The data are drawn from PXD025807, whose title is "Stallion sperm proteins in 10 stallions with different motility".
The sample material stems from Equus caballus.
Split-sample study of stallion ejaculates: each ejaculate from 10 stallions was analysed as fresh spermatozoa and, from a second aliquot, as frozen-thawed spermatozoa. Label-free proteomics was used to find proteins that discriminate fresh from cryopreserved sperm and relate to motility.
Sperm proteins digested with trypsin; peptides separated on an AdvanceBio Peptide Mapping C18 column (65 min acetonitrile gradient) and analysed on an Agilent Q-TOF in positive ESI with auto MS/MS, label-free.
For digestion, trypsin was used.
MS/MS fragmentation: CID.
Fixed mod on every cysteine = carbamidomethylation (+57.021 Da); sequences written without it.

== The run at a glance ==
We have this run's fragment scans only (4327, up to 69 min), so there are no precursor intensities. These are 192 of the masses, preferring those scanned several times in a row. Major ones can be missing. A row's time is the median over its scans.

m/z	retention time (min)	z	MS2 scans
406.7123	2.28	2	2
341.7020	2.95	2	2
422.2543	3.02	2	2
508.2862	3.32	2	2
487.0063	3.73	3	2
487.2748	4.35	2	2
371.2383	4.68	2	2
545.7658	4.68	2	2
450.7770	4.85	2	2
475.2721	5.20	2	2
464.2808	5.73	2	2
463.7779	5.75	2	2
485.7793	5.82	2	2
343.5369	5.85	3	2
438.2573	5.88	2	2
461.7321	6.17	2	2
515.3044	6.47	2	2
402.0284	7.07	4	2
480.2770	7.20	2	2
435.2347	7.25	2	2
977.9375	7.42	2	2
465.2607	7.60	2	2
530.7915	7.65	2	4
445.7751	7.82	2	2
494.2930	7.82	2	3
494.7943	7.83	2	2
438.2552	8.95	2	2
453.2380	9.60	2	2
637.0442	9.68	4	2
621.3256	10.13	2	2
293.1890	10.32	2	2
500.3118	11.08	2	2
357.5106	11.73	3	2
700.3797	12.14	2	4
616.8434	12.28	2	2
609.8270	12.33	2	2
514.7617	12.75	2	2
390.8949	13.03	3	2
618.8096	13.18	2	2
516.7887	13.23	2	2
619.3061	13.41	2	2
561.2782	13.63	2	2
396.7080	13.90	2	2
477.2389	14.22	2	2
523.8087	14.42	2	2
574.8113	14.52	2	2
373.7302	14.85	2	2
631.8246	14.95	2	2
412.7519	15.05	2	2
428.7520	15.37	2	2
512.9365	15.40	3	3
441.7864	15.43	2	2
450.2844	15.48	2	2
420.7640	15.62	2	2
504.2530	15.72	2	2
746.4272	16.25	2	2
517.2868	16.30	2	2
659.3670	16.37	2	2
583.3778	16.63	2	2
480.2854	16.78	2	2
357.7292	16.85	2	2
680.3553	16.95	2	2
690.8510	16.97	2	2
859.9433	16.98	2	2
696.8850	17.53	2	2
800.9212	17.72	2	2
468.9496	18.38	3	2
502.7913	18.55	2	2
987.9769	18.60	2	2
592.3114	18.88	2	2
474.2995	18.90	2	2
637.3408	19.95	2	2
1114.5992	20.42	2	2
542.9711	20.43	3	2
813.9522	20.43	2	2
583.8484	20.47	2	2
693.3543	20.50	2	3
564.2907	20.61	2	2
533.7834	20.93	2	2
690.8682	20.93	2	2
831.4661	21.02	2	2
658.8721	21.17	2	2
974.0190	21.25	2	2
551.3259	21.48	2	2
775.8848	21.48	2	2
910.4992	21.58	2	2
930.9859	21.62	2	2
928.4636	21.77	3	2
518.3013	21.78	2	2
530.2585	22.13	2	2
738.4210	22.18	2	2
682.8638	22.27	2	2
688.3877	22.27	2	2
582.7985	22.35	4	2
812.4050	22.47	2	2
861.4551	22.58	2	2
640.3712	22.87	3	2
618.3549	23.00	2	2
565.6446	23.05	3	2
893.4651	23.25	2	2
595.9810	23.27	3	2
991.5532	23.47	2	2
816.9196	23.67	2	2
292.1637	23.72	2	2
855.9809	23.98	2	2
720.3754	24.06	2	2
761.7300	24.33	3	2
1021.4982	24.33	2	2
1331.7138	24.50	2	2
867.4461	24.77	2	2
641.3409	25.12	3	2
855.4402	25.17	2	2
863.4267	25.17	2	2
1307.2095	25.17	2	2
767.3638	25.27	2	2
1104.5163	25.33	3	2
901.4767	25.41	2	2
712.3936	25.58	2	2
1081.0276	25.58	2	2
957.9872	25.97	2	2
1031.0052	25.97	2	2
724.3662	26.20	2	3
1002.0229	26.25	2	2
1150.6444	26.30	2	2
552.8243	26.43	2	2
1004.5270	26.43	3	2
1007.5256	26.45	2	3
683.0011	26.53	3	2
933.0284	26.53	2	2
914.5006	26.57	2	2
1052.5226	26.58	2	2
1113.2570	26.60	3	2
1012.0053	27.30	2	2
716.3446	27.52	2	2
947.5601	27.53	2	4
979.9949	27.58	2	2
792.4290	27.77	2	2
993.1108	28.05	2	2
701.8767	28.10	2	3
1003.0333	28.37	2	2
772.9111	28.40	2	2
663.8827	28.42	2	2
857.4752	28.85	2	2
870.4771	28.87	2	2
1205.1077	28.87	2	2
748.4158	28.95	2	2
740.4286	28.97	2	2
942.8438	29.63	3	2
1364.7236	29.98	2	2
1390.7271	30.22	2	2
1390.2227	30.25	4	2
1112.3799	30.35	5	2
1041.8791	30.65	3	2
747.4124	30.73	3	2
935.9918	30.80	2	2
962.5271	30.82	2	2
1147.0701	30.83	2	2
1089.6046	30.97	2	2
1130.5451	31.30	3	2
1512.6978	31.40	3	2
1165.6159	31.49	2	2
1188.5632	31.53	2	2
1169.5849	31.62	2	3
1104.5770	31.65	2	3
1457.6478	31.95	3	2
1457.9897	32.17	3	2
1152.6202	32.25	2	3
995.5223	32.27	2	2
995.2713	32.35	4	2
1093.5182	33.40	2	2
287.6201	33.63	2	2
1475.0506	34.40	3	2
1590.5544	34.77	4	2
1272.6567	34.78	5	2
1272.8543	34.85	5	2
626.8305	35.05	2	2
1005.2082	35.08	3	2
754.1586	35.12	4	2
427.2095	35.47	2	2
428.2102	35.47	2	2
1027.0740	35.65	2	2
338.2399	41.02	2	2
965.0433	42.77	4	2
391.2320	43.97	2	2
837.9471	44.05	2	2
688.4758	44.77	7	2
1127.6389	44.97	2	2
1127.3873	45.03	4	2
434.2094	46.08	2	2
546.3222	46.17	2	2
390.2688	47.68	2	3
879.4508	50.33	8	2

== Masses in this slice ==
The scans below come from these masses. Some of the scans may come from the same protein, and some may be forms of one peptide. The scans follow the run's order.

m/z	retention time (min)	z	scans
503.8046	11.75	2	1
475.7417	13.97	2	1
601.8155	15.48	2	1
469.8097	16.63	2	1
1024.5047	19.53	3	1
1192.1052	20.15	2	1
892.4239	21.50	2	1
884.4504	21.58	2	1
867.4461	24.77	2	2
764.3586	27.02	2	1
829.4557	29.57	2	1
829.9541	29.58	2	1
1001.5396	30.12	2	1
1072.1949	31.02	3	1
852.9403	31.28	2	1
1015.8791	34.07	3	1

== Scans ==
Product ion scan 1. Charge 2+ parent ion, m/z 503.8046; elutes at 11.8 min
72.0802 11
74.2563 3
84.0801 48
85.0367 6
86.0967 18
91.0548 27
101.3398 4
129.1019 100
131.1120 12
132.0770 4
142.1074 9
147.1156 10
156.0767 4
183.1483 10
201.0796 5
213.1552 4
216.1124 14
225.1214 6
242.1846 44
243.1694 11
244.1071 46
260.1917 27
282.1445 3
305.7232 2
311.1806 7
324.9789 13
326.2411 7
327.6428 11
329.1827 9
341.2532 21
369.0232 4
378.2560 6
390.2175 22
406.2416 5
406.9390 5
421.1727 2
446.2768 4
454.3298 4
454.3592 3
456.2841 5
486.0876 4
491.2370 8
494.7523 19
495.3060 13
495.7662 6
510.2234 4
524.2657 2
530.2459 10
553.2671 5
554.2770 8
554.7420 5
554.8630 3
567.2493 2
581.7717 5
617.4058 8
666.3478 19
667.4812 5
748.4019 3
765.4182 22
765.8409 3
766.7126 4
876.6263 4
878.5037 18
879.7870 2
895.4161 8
Best candidate: KLVIYTNR
P(correct): 98%
Other possibilities: none in contention
Fragment assignments: 84.08: imm. K-NH3 | 242.18: b2 | 765.42: y6 | 341.25: b3 | 666.35: y5 | 878.50: y7 | 86.10: imm. L/I | 72.08: imm. V | 617.41: b5 | 326.24: LVI internal | 553.27: y4 | 454.33: b4 | 748.40: y6-NH3

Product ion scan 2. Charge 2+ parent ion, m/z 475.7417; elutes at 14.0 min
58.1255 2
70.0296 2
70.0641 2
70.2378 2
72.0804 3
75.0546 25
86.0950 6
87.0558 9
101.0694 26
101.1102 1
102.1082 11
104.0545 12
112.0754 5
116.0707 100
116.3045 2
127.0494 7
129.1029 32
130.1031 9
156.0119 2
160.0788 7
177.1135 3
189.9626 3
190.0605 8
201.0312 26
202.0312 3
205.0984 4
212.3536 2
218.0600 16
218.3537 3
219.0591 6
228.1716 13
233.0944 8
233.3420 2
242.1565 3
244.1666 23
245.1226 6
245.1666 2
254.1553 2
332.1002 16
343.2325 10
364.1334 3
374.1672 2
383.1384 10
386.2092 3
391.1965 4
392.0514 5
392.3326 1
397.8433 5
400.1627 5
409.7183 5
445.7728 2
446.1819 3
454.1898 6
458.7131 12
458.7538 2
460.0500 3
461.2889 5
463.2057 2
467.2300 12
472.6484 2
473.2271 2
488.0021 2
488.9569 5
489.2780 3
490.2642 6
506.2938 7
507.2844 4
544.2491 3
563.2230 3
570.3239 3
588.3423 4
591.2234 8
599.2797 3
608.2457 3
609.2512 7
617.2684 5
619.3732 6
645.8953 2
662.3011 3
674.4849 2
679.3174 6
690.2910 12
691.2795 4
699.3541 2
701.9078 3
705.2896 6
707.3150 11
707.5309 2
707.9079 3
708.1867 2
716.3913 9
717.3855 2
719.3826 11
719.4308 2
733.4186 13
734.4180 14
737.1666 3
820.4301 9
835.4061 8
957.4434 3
Best candidate: GCNLYVKP
P(correct): 99%
Other possibilities: none in contention
Fragment assignments: 116.07: y1 | 244.17: y2 | 332.10: b3 | 218.06: b2 | 733.42: y6 | 467.23: parent-NH3^2 | 690.29: b6-NH3 | 707.32: b6 | 343.23: y3 | 87.06: imm. N | 716.39: y6-NH3 | 591.22: b5-NH3 | 835.41: b7 | 190.06: a2 | 506.29: y4 | 619.37: y5 | 86.10: imm. L/I | 490.26: NLYV internal | 679.32: a6 | 391.20: NLY internal | 608.25: b5 | 72.08: imm. V | 70.06: imm. P

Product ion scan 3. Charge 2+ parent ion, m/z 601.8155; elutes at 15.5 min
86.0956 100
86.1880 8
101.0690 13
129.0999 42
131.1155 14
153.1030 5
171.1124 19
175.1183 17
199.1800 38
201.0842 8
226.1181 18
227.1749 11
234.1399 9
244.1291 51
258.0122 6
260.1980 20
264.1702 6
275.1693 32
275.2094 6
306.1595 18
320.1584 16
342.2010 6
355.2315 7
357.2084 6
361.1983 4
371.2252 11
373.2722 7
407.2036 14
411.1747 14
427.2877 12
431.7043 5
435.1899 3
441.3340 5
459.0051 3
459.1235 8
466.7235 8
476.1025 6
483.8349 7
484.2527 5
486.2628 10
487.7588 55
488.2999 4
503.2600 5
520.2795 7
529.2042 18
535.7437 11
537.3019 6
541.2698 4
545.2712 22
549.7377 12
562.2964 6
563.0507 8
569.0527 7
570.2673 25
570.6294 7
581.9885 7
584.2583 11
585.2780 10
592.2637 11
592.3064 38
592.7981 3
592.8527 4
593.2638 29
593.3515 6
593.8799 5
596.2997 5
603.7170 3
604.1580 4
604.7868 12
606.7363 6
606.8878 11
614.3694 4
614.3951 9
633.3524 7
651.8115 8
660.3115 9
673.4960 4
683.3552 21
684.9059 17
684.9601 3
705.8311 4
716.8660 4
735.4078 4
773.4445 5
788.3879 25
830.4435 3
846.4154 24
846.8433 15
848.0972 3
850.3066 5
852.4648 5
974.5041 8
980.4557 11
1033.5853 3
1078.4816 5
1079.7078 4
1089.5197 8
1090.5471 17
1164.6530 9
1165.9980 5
Best candidate: IDKYLYTMR
P(correct): 99%
Other possibilities: none in contention
Fragment assignments: 86.10: imm. L/I | 487.76: y7^2 | 570.27: y4 | 846.42: y6 | 545.27: y8^2 | 683.36: y5 | 306.16: y2 | 175.12: y1 | 407.20: y3 | 974.50: y7 | 1089.52: y8 | 633.35: b5 | 520.28: b4 | 357.21: b3 | 503.26: b4-NH3

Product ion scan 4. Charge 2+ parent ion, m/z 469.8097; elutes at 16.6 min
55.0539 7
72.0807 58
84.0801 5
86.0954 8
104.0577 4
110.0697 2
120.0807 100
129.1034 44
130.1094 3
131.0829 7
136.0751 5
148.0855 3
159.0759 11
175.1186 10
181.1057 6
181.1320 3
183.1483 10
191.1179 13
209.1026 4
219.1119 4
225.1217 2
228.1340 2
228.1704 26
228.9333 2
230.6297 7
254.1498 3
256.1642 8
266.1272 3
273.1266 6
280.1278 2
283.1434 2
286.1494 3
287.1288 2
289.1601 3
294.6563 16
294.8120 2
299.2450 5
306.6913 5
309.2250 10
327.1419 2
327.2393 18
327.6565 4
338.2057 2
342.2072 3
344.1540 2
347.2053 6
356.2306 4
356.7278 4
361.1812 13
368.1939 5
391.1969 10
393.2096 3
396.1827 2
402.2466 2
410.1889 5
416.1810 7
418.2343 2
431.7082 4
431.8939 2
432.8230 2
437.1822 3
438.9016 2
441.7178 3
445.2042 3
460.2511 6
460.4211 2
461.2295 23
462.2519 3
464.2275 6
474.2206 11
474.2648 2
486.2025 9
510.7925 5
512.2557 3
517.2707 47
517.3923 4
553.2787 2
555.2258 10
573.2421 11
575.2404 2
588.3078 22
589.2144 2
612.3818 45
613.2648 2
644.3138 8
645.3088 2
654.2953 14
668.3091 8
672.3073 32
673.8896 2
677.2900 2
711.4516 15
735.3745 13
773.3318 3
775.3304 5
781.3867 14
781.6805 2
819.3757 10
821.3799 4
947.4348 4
Best candidate: VKVPILNR
P(correct): 95%
Other possibilities: none in contention
Fragment assignments: 72.08: imm. V | 612.38: y5 | 228.17: b2 | 327.24: b3 | 711.45: y6 | 175.12: y1 | 309.23: b3-H2O | 86.10: imm. L/I | 306.69: y5^2 | 299.25: a3 | 84.08: imm. K-NH3 | 356.23: y6^2 | 289.16: y2 | 402.25: y3

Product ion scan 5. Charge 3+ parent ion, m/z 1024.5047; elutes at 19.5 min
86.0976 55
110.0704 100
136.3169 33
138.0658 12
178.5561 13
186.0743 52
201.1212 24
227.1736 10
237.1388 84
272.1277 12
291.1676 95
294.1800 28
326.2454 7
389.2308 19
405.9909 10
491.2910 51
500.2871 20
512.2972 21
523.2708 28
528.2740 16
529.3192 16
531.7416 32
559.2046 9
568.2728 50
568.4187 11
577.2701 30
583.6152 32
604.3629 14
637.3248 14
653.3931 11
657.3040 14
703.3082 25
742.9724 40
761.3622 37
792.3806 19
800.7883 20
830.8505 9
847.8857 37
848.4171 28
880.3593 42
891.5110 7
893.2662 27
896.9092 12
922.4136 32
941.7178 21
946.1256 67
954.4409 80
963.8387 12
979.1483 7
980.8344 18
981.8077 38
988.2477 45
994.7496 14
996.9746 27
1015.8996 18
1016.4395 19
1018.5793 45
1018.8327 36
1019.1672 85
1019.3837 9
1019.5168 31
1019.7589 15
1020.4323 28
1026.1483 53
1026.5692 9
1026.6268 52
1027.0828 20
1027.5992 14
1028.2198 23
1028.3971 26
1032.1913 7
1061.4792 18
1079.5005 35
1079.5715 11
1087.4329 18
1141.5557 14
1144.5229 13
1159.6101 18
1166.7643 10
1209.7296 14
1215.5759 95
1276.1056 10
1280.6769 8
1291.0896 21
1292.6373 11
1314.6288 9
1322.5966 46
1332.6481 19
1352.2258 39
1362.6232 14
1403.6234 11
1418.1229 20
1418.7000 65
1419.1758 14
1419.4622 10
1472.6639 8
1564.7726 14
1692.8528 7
Best candidate: HVGDLGNVTADENGKADVDMKDSVISLSGK
P(correct): 90%
Other possibilities: none in contention
Fragment assignments: 110.07: imm. H | 291.17: y3 | 1019.17: parent-NH3^3 M+1 | 237.14: b2 | 954.44: b19^2 | 86.10: imm. L/I | 491.29: y5 | 1322.60: b13 | 1018.83: parent-NH3^3 | 1079.50: b11 | 531.74: b11-NH3^2 | 996.97: y19^2 | 1291.09: b25^2 | 792.38: b8 | 1061.48: b11-H2O | 604.36: y6 | 1564.77: y15 | 896.91: b18^2 | 1692.85: y16

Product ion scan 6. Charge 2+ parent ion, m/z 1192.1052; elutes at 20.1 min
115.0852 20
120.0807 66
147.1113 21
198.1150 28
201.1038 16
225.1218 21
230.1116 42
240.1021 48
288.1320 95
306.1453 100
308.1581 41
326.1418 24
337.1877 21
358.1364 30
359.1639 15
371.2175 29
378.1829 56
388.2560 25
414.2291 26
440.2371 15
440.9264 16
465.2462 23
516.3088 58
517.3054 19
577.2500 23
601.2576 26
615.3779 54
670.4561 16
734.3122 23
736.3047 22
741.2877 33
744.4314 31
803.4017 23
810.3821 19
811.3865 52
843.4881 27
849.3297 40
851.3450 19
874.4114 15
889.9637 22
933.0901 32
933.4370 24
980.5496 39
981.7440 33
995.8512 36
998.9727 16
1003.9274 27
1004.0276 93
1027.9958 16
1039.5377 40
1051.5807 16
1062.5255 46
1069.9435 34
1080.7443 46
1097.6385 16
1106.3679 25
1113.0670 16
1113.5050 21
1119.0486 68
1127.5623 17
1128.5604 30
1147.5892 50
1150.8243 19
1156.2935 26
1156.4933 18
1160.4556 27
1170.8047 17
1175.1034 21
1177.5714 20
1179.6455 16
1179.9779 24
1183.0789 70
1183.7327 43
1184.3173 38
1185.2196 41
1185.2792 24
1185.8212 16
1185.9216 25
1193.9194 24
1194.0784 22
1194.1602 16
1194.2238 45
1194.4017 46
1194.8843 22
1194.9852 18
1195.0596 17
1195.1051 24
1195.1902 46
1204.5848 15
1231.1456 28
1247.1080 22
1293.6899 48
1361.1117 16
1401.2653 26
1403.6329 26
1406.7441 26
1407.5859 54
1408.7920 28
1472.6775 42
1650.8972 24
Best candidate: ASFAPMEDKLNQAHVEVQQLK
P(correct): 99%
Other possibilities: none in contention
Fragment assignments: 306.15: b3 | 288.13: b3-H2O | 1004.03: y17^2 | 1183.08: parent-H2O^2 | 1119.05: b20^2 | 120.08: imm. F | 516.31: y4 | 615.38: y5 | 811.39: b15-H2O^2 | 1147.59: y20-H2O^2 | 1293.69: y11 | 1062.53: b19^2 | 849.33: b8 | 1039.54: y18^2 | 980.55: y8 | 744.43: y6 | 843.49: y7 | 388.26: y3 | 734.31: b7 | 465.25: HVEV internal | 889.96: y15^2 | 147.11: y1 | 1113.07: y19^2 | 1051.58: y9 | 1179.65: y10 | 1204.58: b11

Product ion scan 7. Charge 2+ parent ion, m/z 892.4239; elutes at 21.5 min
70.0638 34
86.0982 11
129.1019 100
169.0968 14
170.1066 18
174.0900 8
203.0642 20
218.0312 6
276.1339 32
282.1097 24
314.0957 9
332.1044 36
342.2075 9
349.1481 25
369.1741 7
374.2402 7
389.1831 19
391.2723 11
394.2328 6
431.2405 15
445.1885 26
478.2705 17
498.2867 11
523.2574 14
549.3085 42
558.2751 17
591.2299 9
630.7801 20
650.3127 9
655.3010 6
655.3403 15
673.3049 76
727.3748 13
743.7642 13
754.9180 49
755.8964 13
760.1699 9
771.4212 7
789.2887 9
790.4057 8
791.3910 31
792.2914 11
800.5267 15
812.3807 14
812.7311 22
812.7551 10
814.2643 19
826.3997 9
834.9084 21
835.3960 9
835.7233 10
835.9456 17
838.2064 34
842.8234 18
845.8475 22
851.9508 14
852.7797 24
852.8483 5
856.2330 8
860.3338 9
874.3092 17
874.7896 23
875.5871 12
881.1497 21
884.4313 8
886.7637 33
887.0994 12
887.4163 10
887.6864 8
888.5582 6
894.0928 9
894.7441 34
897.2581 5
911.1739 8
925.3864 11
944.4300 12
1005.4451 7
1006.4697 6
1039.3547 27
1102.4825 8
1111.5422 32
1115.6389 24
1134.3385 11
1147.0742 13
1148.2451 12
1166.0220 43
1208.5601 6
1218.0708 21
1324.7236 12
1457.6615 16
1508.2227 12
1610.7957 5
Best candidate: N(+0.98)SELIDPSFQWHGPR
P(correct): 55%
Other possibilities: none in contention
Fragment assignments: 673.30: b6 | 332.10: b3 | 70.06: imm. P | 1111.54: y9 | 791.39: y13^2 | 445.19: b4 | 834.91: y14^2 | 203.06: b2 | 558.28: b5 | 86.10: imm. L/I | 826.40: y14-NH3^2 | 314.10: b3-H2O | 655.30: b6-H2O | 1208.56: y10-H2O

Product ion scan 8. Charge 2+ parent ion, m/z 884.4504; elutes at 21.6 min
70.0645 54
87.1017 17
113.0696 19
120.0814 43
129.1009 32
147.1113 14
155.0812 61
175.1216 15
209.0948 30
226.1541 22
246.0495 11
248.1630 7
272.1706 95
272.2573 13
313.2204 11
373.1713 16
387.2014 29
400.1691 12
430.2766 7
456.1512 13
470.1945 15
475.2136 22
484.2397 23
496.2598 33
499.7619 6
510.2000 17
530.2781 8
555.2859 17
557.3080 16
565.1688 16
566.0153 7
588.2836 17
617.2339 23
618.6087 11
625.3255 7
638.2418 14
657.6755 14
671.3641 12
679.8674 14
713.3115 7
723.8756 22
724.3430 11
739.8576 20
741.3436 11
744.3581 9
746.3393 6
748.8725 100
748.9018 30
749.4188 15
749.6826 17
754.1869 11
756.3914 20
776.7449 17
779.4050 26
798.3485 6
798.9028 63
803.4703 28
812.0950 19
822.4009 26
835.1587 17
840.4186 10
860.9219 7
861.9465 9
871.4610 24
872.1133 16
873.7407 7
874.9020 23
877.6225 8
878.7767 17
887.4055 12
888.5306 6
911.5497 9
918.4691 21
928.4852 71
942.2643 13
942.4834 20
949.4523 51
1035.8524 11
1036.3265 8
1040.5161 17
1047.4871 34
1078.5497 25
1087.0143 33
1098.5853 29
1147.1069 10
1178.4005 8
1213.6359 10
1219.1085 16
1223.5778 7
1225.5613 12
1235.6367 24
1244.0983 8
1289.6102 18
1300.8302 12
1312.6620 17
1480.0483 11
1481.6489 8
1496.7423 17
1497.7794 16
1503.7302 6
Best candidate: ATVPWDAVGSQVVADPR
P(correct): 99%
Other possibilities: none in contention
Fragment assignments: 748.87: y14^2 | 272.17: y2 | 928.49: y9 | 155.08: b2-H2O | 70.06: imm. P | 387.20: y3 | 1098.59: y11 | 822.40: b8-H2O | 871.46: y8 | 1496.74: b15 | 555.29: b5 | 557.31: y5 | 175.12: y1 | 741.34: b7 | 1213.64: y12 | 840.42: b8

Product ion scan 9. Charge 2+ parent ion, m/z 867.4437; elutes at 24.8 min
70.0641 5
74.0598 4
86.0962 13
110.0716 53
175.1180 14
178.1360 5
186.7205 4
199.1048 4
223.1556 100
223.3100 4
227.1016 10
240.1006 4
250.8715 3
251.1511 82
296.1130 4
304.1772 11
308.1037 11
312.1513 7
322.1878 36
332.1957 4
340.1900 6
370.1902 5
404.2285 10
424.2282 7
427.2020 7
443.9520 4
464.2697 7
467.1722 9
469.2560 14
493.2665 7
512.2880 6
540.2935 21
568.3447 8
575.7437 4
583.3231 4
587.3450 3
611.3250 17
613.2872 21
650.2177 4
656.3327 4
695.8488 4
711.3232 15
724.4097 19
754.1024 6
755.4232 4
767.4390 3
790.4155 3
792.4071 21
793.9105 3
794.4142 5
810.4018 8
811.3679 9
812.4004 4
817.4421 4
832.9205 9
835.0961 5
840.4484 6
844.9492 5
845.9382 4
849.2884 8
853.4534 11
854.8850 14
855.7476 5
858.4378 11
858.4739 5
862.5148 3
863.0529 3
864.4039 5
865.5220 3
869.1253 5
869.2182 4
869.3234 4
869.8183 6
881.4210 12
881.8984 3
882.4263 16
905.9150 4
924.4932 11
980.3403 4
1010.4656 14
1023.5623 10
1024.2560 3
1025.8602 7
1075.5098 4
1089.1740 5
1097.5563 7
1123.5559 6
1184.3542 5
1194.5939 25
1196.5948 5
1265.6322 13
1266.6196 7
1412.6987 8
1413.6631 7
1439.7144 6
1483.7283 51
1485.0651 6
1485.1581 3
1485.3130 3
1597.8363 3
Best candidate: HIAFAALEAVCFQTR
P(correct): 99%
Other possibilities: none in contention
Fragment assignments: 223.16: a2 | 251.15: b2 | 110.07: imm. H | 1483.73: y13 | 322.19: b3 | 1194.59: y10 | 540.29: b5 | 724.41: b7 | 611.33: b6 | 711.32: y5 | 175.12: y1 | 1010.47: y8 | 469.26: b4 | 86.10: imm. L/I | 1265.63: y11 | 881.42: y7 | 308.10: CF internal | 924.49: b9 | 858.44: parent-H2O^2 | 853.45: b8 | 304.18: b3-H2O | 1023.56: b10 | 404.23: y3 | 810.40: y6 | 1412.70: y12 | 1123.56: y9 | 512.29: b10^2 | 864.40: y7-NH3 | 74.06: imm. T | 332.20: IAF internal | 790.42: y14-NH3^2

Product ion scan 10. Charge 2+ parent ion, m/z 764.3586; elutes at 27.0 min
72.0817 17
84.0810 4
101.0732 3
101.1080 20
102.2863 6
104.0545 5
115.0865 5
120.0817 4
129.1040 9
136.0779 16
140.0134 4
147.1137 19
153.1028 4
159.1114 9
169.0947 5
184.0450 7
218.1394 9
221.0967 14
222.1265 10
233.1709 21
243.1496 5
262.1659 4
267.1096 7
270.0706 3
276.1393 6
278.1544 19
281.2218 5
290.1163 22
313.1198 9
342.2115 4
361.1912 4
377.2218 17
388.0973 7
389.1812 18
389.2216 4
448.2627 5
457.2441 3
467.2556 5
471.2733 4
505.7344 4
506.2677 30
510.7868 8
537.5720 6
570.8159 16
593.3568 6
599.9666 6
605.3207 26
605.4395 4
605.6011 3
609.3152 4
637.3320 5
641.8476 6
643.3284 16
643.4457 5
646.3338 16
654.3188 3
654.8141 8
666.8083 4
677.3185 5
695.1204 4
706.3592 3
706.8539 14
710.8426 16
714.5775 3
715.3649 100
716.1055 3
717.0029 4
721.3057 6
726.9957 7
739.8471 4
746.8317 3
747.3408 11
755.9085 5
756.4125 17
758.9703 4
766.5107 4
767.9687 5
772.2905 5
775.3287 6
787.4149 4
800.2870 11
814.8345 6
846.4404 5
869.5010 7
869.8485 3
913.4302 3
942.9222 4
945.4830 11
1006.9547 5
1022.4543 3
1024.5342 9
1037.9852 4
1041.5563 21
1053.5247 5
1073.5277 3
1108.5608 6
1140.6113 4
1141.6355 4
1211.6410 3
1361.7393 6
Best candidate: KEEQYSQEVEMK
P(correct): 75%
Other possibilities: none in contention
Fragment assignments: 506.27: y4 | 101.11: a1 | 278.15: y2 | 147.11: y1 | 389.18: y3-H2O | 72.08: imm. V | 136.08: imm. Y | 747.34: b6-H2O | 129.10: y1-H2O | 104.05: imm. M | 84.08: imm. K-NH3 | 1022.45: b8

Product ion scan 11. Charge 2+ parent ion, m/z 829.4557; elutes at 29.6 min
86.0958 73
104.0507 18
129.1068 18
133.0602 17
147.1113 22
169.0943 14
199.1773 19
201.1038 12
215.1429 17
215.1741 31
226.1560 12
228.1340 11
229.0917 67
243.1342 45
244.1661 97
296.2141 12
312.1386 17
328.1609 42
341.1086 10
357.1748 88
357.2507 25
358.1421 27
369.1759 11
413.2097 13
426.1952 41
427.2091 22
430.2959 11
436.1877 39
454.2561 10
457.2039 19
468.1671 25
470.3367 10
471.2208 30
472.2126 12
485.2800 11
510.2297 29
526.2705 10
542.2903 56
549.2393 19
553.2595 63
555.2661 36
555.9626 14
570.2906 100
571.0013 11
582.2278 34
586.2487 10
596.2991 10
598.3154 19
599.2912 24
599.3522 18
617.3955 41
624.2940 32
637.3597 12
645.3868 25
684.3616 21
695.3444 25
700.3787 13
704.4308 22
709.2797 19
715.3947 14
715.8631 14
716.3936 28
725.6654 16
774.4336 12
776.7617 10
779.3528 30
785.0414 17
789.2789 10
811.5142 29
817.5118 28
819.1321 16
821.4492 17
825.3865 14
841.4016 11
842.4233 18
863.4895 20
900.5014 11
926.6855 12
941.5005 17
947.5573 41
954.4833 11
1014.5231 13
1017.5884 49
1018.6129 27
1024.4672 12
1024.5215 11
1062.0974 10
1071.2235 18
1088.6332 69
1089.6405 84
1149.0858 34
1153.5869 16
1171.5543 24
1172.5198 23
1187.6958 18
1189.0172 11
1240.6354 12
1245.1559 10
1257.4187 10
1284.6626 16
Best candidate: LENNVAAELSFILPK
P(correct): 99%
Other possibilities: none in contention
Fragment assignments: 570.29: b5 | 244.17: y2 | 357.17: b3 | 1089.64: y10 M+1 | 86.10: imm. L/I | 1088.63: y10 | 553.26: b5-NH3 | 542.29: a5 | 1017.59: y9 | 243.13: b2 | 328.16: NNV internal | 617.40: y5 | 624.29: b6-NH3 | 471.22: b4 | 817.51: y7 | 695.34: b7-NH3 | 357.25: y3 | 1171.55: b11-NH3 | 704.43: y6 | 147.11: y1 | 457.20: ENNV internal | 1187.70: y11 | 215.14: a2 | 1284.66: b12-NH3 | 226.16: y2-H2O | 954.48: b9 | 841.40: b8 | 470.34: y4

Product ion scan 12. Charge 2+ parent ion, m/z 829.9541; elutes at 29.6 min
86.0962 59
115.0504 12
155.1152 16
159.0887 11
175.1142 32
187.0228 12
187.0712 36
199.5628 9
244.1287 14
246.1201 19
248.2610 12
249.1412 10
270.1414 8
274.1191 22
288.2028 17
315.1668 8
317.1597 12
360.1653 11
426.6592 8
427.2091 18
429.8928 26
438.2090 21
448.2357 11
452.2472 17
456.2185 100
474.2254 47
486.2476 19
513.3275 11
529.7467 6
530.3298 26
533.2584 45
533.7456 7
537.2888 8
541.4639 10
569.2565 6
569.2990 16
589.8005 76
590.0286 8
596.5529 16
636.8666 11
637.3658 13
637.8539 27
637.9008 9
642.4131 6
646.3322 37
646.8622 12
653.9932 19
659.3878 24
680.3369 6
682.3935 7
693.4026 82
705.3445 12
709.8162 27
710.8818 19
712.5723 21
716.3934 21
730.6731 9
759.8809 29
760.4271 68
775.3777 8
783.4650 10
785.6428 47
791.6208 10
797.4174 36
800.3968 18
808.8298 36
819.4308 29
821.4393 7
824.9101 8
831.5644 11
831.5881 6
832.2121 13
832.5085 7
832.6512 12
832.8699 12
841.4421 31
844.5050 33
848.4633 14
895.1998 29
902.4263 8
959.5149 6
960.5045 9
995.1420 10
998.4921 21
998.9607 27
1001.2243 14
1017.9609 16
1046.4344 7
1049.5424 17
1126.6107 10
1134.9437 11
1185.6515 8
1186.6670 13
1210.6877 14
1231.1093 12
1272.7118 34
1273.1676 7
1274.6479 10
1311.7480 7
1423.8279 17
Best candidate: SWLSIIDKGEELLR
P(correct): 99%
Other possibilities: none in contention
Fragment assignments: 456.22: b4-H2O | 693.40: y12^2 | 86.10: imm. L/I | 797.42: b7-H2O | 1272.71: y11 | 530.33: y4 | 274.12: b2 | 716.39: y6 | 246.12: a2 | 288.20: y2 | 637.37: y11^2 M+1 | 636.87: y11^2 | 315.17: KGE internal | 682.39: b6-H2O | 821.44: parent-NH3^2 | 959.51: y8

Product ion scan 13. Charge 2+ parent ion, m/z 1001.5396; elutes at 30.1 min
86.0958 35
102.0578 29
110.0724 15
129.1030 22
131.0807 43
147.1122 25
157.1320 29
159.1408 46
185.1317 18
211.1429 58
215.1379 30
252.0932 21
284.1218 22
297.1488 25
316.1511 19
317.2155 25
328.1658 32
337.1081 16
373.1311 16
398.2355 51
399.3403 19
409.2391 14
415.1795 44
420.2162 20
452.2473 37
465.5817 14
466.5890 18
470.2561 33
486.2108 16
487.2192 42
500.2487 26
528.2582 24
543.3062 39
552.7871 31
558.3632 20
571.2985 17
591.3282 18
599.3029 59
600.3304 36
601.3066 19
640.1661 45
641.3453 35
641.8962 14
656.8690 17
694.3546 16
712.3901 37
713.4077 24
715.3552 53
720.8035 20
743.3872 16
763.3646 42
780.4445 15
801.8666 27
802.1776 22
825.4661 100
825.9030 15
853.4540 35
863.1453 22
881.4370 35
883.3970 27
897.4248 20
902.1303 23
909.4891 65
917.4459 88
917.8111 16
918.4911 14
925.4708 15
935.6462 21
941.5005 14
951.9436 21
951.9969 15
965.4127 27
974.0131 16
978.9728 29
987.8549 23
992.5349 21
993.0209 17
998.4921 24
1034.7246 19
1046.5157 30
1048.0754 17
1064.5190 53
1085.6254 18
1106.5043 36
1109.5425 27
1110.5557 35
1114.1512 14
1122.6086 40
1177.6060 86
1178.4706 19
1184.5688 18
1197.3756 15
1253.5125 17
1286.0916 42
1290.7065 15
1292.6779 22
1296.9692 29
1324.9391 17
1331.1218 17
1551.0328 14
Best candidate: AILGDEILLFTTDGPEGLK
P(correct): 99%
Other possibilities: none in contention
Fragment assignments: 825.47: b8 | 917.45: y9 | 1177.61: y11 | 909.49: y17^2 | 599.30: b6 | 1064.52: y10 | 715.36: y7 | 415.18: LGDE internal | 543.31: y5 | 452.25: b5-H2O | 712.39: b7 | 600.33: y6 | 86.10: imm. L/I | 470.26: b5 | 1046.52: y10-H2O | 157.13: a2 | 147.11: y1 | 317.22: y3 | 129.10: y1-H2O | 284.12: GPE internal | 992.53: parent-H2O^2 | 1085.63: b10 | 185.13: b2 | 993.02: parent-NH3^2 | 1290.71: y12

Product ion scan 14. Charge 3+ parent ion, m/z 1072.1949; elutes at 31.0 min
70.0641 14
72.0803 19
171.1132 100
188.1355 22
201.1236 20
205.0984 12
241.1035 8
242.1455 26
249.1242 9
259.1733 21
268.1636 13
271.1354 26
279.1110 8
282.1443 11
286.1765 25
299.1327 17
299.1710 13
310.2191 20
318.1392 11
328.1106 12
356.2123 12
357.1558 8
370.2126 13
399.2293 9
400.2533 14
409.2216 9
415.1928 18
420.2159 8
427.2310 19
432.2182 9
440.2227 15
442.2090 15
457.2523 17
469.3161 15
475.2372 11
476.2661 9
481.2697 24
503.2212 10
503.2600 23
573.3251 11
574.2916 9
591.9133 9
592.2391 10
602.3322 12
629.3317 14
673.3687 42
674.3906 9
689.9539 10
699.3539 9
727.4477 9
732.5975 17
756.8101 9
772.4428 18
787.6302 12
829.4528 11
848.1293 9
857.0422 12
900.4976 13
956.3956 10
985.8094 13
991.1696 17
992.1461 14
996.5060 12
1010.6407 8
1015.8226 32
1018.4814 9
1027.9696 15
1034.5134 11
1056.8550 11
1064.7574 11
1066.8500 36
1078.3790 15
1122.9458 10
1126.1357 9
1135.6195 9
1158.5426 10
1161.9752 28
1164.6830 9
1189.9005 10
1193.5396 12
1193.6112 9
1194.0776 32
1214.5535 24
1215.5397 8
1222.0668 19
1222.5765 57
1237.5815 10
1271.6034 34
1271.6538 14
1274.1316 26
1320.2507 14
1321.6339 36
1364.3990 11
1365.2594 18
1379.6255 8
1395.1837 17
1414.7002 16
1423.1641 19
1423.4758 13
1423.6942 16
Best candidate: VAAQGFVVGAMTLGMGYHMYQEFWAKPKP
P(correct): 90%
Other possibilities: none in contention
Fragment assignments: 171.11: b2 | 673.37: b7 | 1271.60: y22^2 | 242.15: b3 | 1423.16: y25^2 | 72.08: imm. V | 1222.07: y21^2 | 427.23: b5 | 772.44: b8 | 1414.70: y25-NH3^2 | 469.32: y4 | 70.06: imm. P | 370.21: b4 | 900.50: b10 | 1193.54: y20^2 | 829.45: b9 | 409.22: b5-H2O | 574.29: b6

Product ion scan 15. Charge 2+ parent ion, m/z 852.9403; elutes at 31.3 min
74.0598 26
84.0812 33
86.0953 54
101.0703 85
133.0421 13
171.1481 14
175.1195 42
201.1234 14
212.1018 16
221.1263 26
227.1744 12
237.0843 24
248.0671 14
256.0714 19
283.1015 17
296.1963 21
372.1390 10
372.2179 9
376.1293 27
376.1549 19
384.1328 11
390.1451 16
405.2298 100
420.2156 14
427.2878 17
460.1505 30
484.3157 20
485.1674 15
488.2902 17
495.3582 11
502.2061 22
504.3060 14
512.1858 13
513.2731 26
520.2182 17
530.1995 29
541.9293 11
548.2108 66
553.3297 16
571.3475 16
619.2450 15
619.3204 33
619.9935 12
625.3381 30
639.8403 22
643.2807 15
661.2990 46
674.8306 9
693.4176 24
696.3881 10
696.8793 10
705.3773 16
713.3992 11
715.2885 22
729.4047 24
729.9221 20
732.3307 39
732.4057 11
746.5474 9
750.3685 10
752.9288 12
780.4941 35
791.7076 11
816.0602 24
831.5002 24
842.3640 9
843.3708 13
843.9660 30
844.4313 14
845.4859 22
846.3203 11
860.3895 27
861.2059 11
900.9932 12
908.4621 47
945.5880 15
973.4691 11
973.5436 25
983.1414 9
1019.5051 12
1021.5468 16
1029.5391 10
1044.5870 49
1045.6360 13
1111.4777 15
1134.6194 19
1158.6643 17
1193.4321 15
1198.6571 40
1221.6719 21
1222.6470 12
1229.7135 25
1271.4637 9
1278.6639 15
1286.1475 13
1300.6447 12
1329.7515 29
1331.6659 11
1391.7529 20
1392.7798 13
Best candidate: SCQTALAQILDVMVR
P(correct): 99%
Other possibilities: none in contention
Fragment assignments: 405.23: y3 | 101.07: imm. Q | 548.21: b5 | 86.10: imm. L/I | 1044.59: y9 | 661.30: b6 | 175.12: y1 | 732.33: b7 | 619.32: y5 | 460.15: b4-NH3 | 530.20: b5-H2O | 1329.75: y12 | 376.13: b3 | 860.39: b8 | 74.06: imm. T | 973.54: y8 | 729.40: y13^2 | 845.49: y7 | 520.22: a5 | 390.15: CQT internal | 643.28: b6-H2O | 504.31: y4 | 844.43: parent-NH3^2 | 248.07: b2 | 133.04: imm. C(cam) | 843.37: b8-NH3 | 1300.64: b12 | 732.41: y6 | 973.47: b9

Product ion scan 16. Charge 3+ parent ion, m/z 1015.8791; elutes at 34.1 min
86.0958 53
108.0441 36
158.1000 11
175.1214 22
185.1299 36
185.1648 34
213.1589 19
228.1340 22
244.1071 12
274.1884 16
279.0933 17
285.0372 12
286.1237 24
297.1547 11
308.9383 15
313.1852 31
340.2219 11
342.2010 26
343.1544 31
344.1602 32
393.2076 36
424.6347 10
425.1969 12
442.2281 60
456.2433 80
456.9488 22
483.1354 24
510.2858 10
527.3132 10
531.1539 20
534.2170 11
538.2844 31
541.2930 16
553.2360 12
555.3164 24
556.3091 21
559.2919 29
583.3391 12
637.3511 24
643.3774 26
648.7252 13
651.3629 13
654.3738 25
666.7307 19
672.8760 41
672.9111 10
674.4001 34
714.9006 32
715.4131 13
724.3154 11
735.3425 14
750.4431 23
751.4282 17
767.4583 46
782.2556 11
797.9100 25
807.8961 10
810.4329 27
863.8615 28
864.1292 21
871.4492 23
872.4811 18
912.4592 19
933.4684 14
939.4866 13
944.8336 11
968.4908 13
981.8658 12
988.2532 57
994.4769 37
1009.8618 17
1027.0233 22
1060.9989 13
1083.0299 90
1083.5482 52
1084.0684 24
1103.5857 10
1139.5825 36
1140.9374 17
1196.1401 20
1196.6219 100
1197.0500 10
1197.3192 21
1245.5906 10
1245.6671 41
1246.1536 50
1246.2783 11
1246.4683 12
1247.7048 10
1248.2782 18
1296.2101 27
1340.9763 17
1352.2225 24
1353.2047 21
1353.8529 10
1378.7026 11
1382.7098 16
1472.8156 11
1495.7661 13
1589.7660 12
Best candidate: IVENVVLIDNILDTIFSQAHYHVHVR at M+1
P(correct): 90%
Other possibilities: none in contention
Fragment assignments: 1083.03: y18^2 | 456.24: b4 | 442.23: VENV internal | 86.10: imm. L/I | 767.46: b7 | 1245.67: y21^2 | 1139.58: y19^2 | 185.16: a2 | 538.28: b5-NH3 | 313.19: NVV internal | 810.43: y6 | 342.20: b3 | 654.37: b6 | 797.91: y13^2 | 555.32: b5 | 1352.22: y23^2 | 637.35: b6-NH3 | 750.44: b7-NH3 | 175.12: y1 | 1196.14: y20^2 | 213.16: b2 | 1009.86: parent-NH3^3 | 274.19: y2 | 944.83: y24^3 | 527.31: a5

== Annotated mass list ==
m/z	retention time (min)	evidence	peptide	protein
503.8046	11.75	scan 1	KLVIYTNR	Jacalin-type lectin domain-containing protein (A0A3Q2GSZ5)
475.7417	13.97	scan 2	GCNLYVKP	Sperm acrosome associated 5 (F6YP75)
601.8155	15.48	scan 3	IDKYLYTMR	HK1
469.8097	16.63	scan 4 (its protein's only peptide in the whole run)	VKVPILNR	SPMIP9 (rests on one peptide)
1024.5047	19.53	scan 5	HVGDLGNVTADENGKADVDMKDSVISLSGK	SOD1
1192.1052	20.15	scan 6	ASFAPMEDKLNQAHVEVQQLK	ODF2
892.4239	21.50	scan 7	N(+0.98)SELIDPSFQWHGPR (uncertain)	ZPBP, if the peptide is right
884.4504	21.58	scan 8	ATVPWDAVGSQVVADPR	IQ domain-containing protein N (A0A9L0S995)
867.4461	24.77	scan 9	HIAFAALEAVCFQTR	GK2
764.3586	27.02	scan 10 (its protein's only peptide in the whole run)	KEEQYSQEVEMK (uncertain)	Uncharacterized protein (A0A3Q2I595), if the peptide is right (rests on one peptide)
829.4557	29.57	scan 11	LENNVAAELSFILPK	ABCA14
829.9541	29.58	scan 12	SWLSIIDKGEELLR	TTC39D
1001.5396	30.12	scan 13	AILGDEILLFTTDGPEGLK	GLB1L
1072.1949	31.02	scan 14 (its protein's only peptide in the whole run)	VAAQGFVVGAMTLGMGYHMYQEFWAKPKP	HIGD1A (rests on one peptide)
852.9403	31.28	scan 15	SCQTALAQILDVMVR	IARS2
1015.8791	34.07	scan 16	IVENVVLIDNILDTIFSQAHYHVHVR at M+1	Disintegrin and metalloproteinase domain-containing protein 20-like (A0A3Q2HAU9)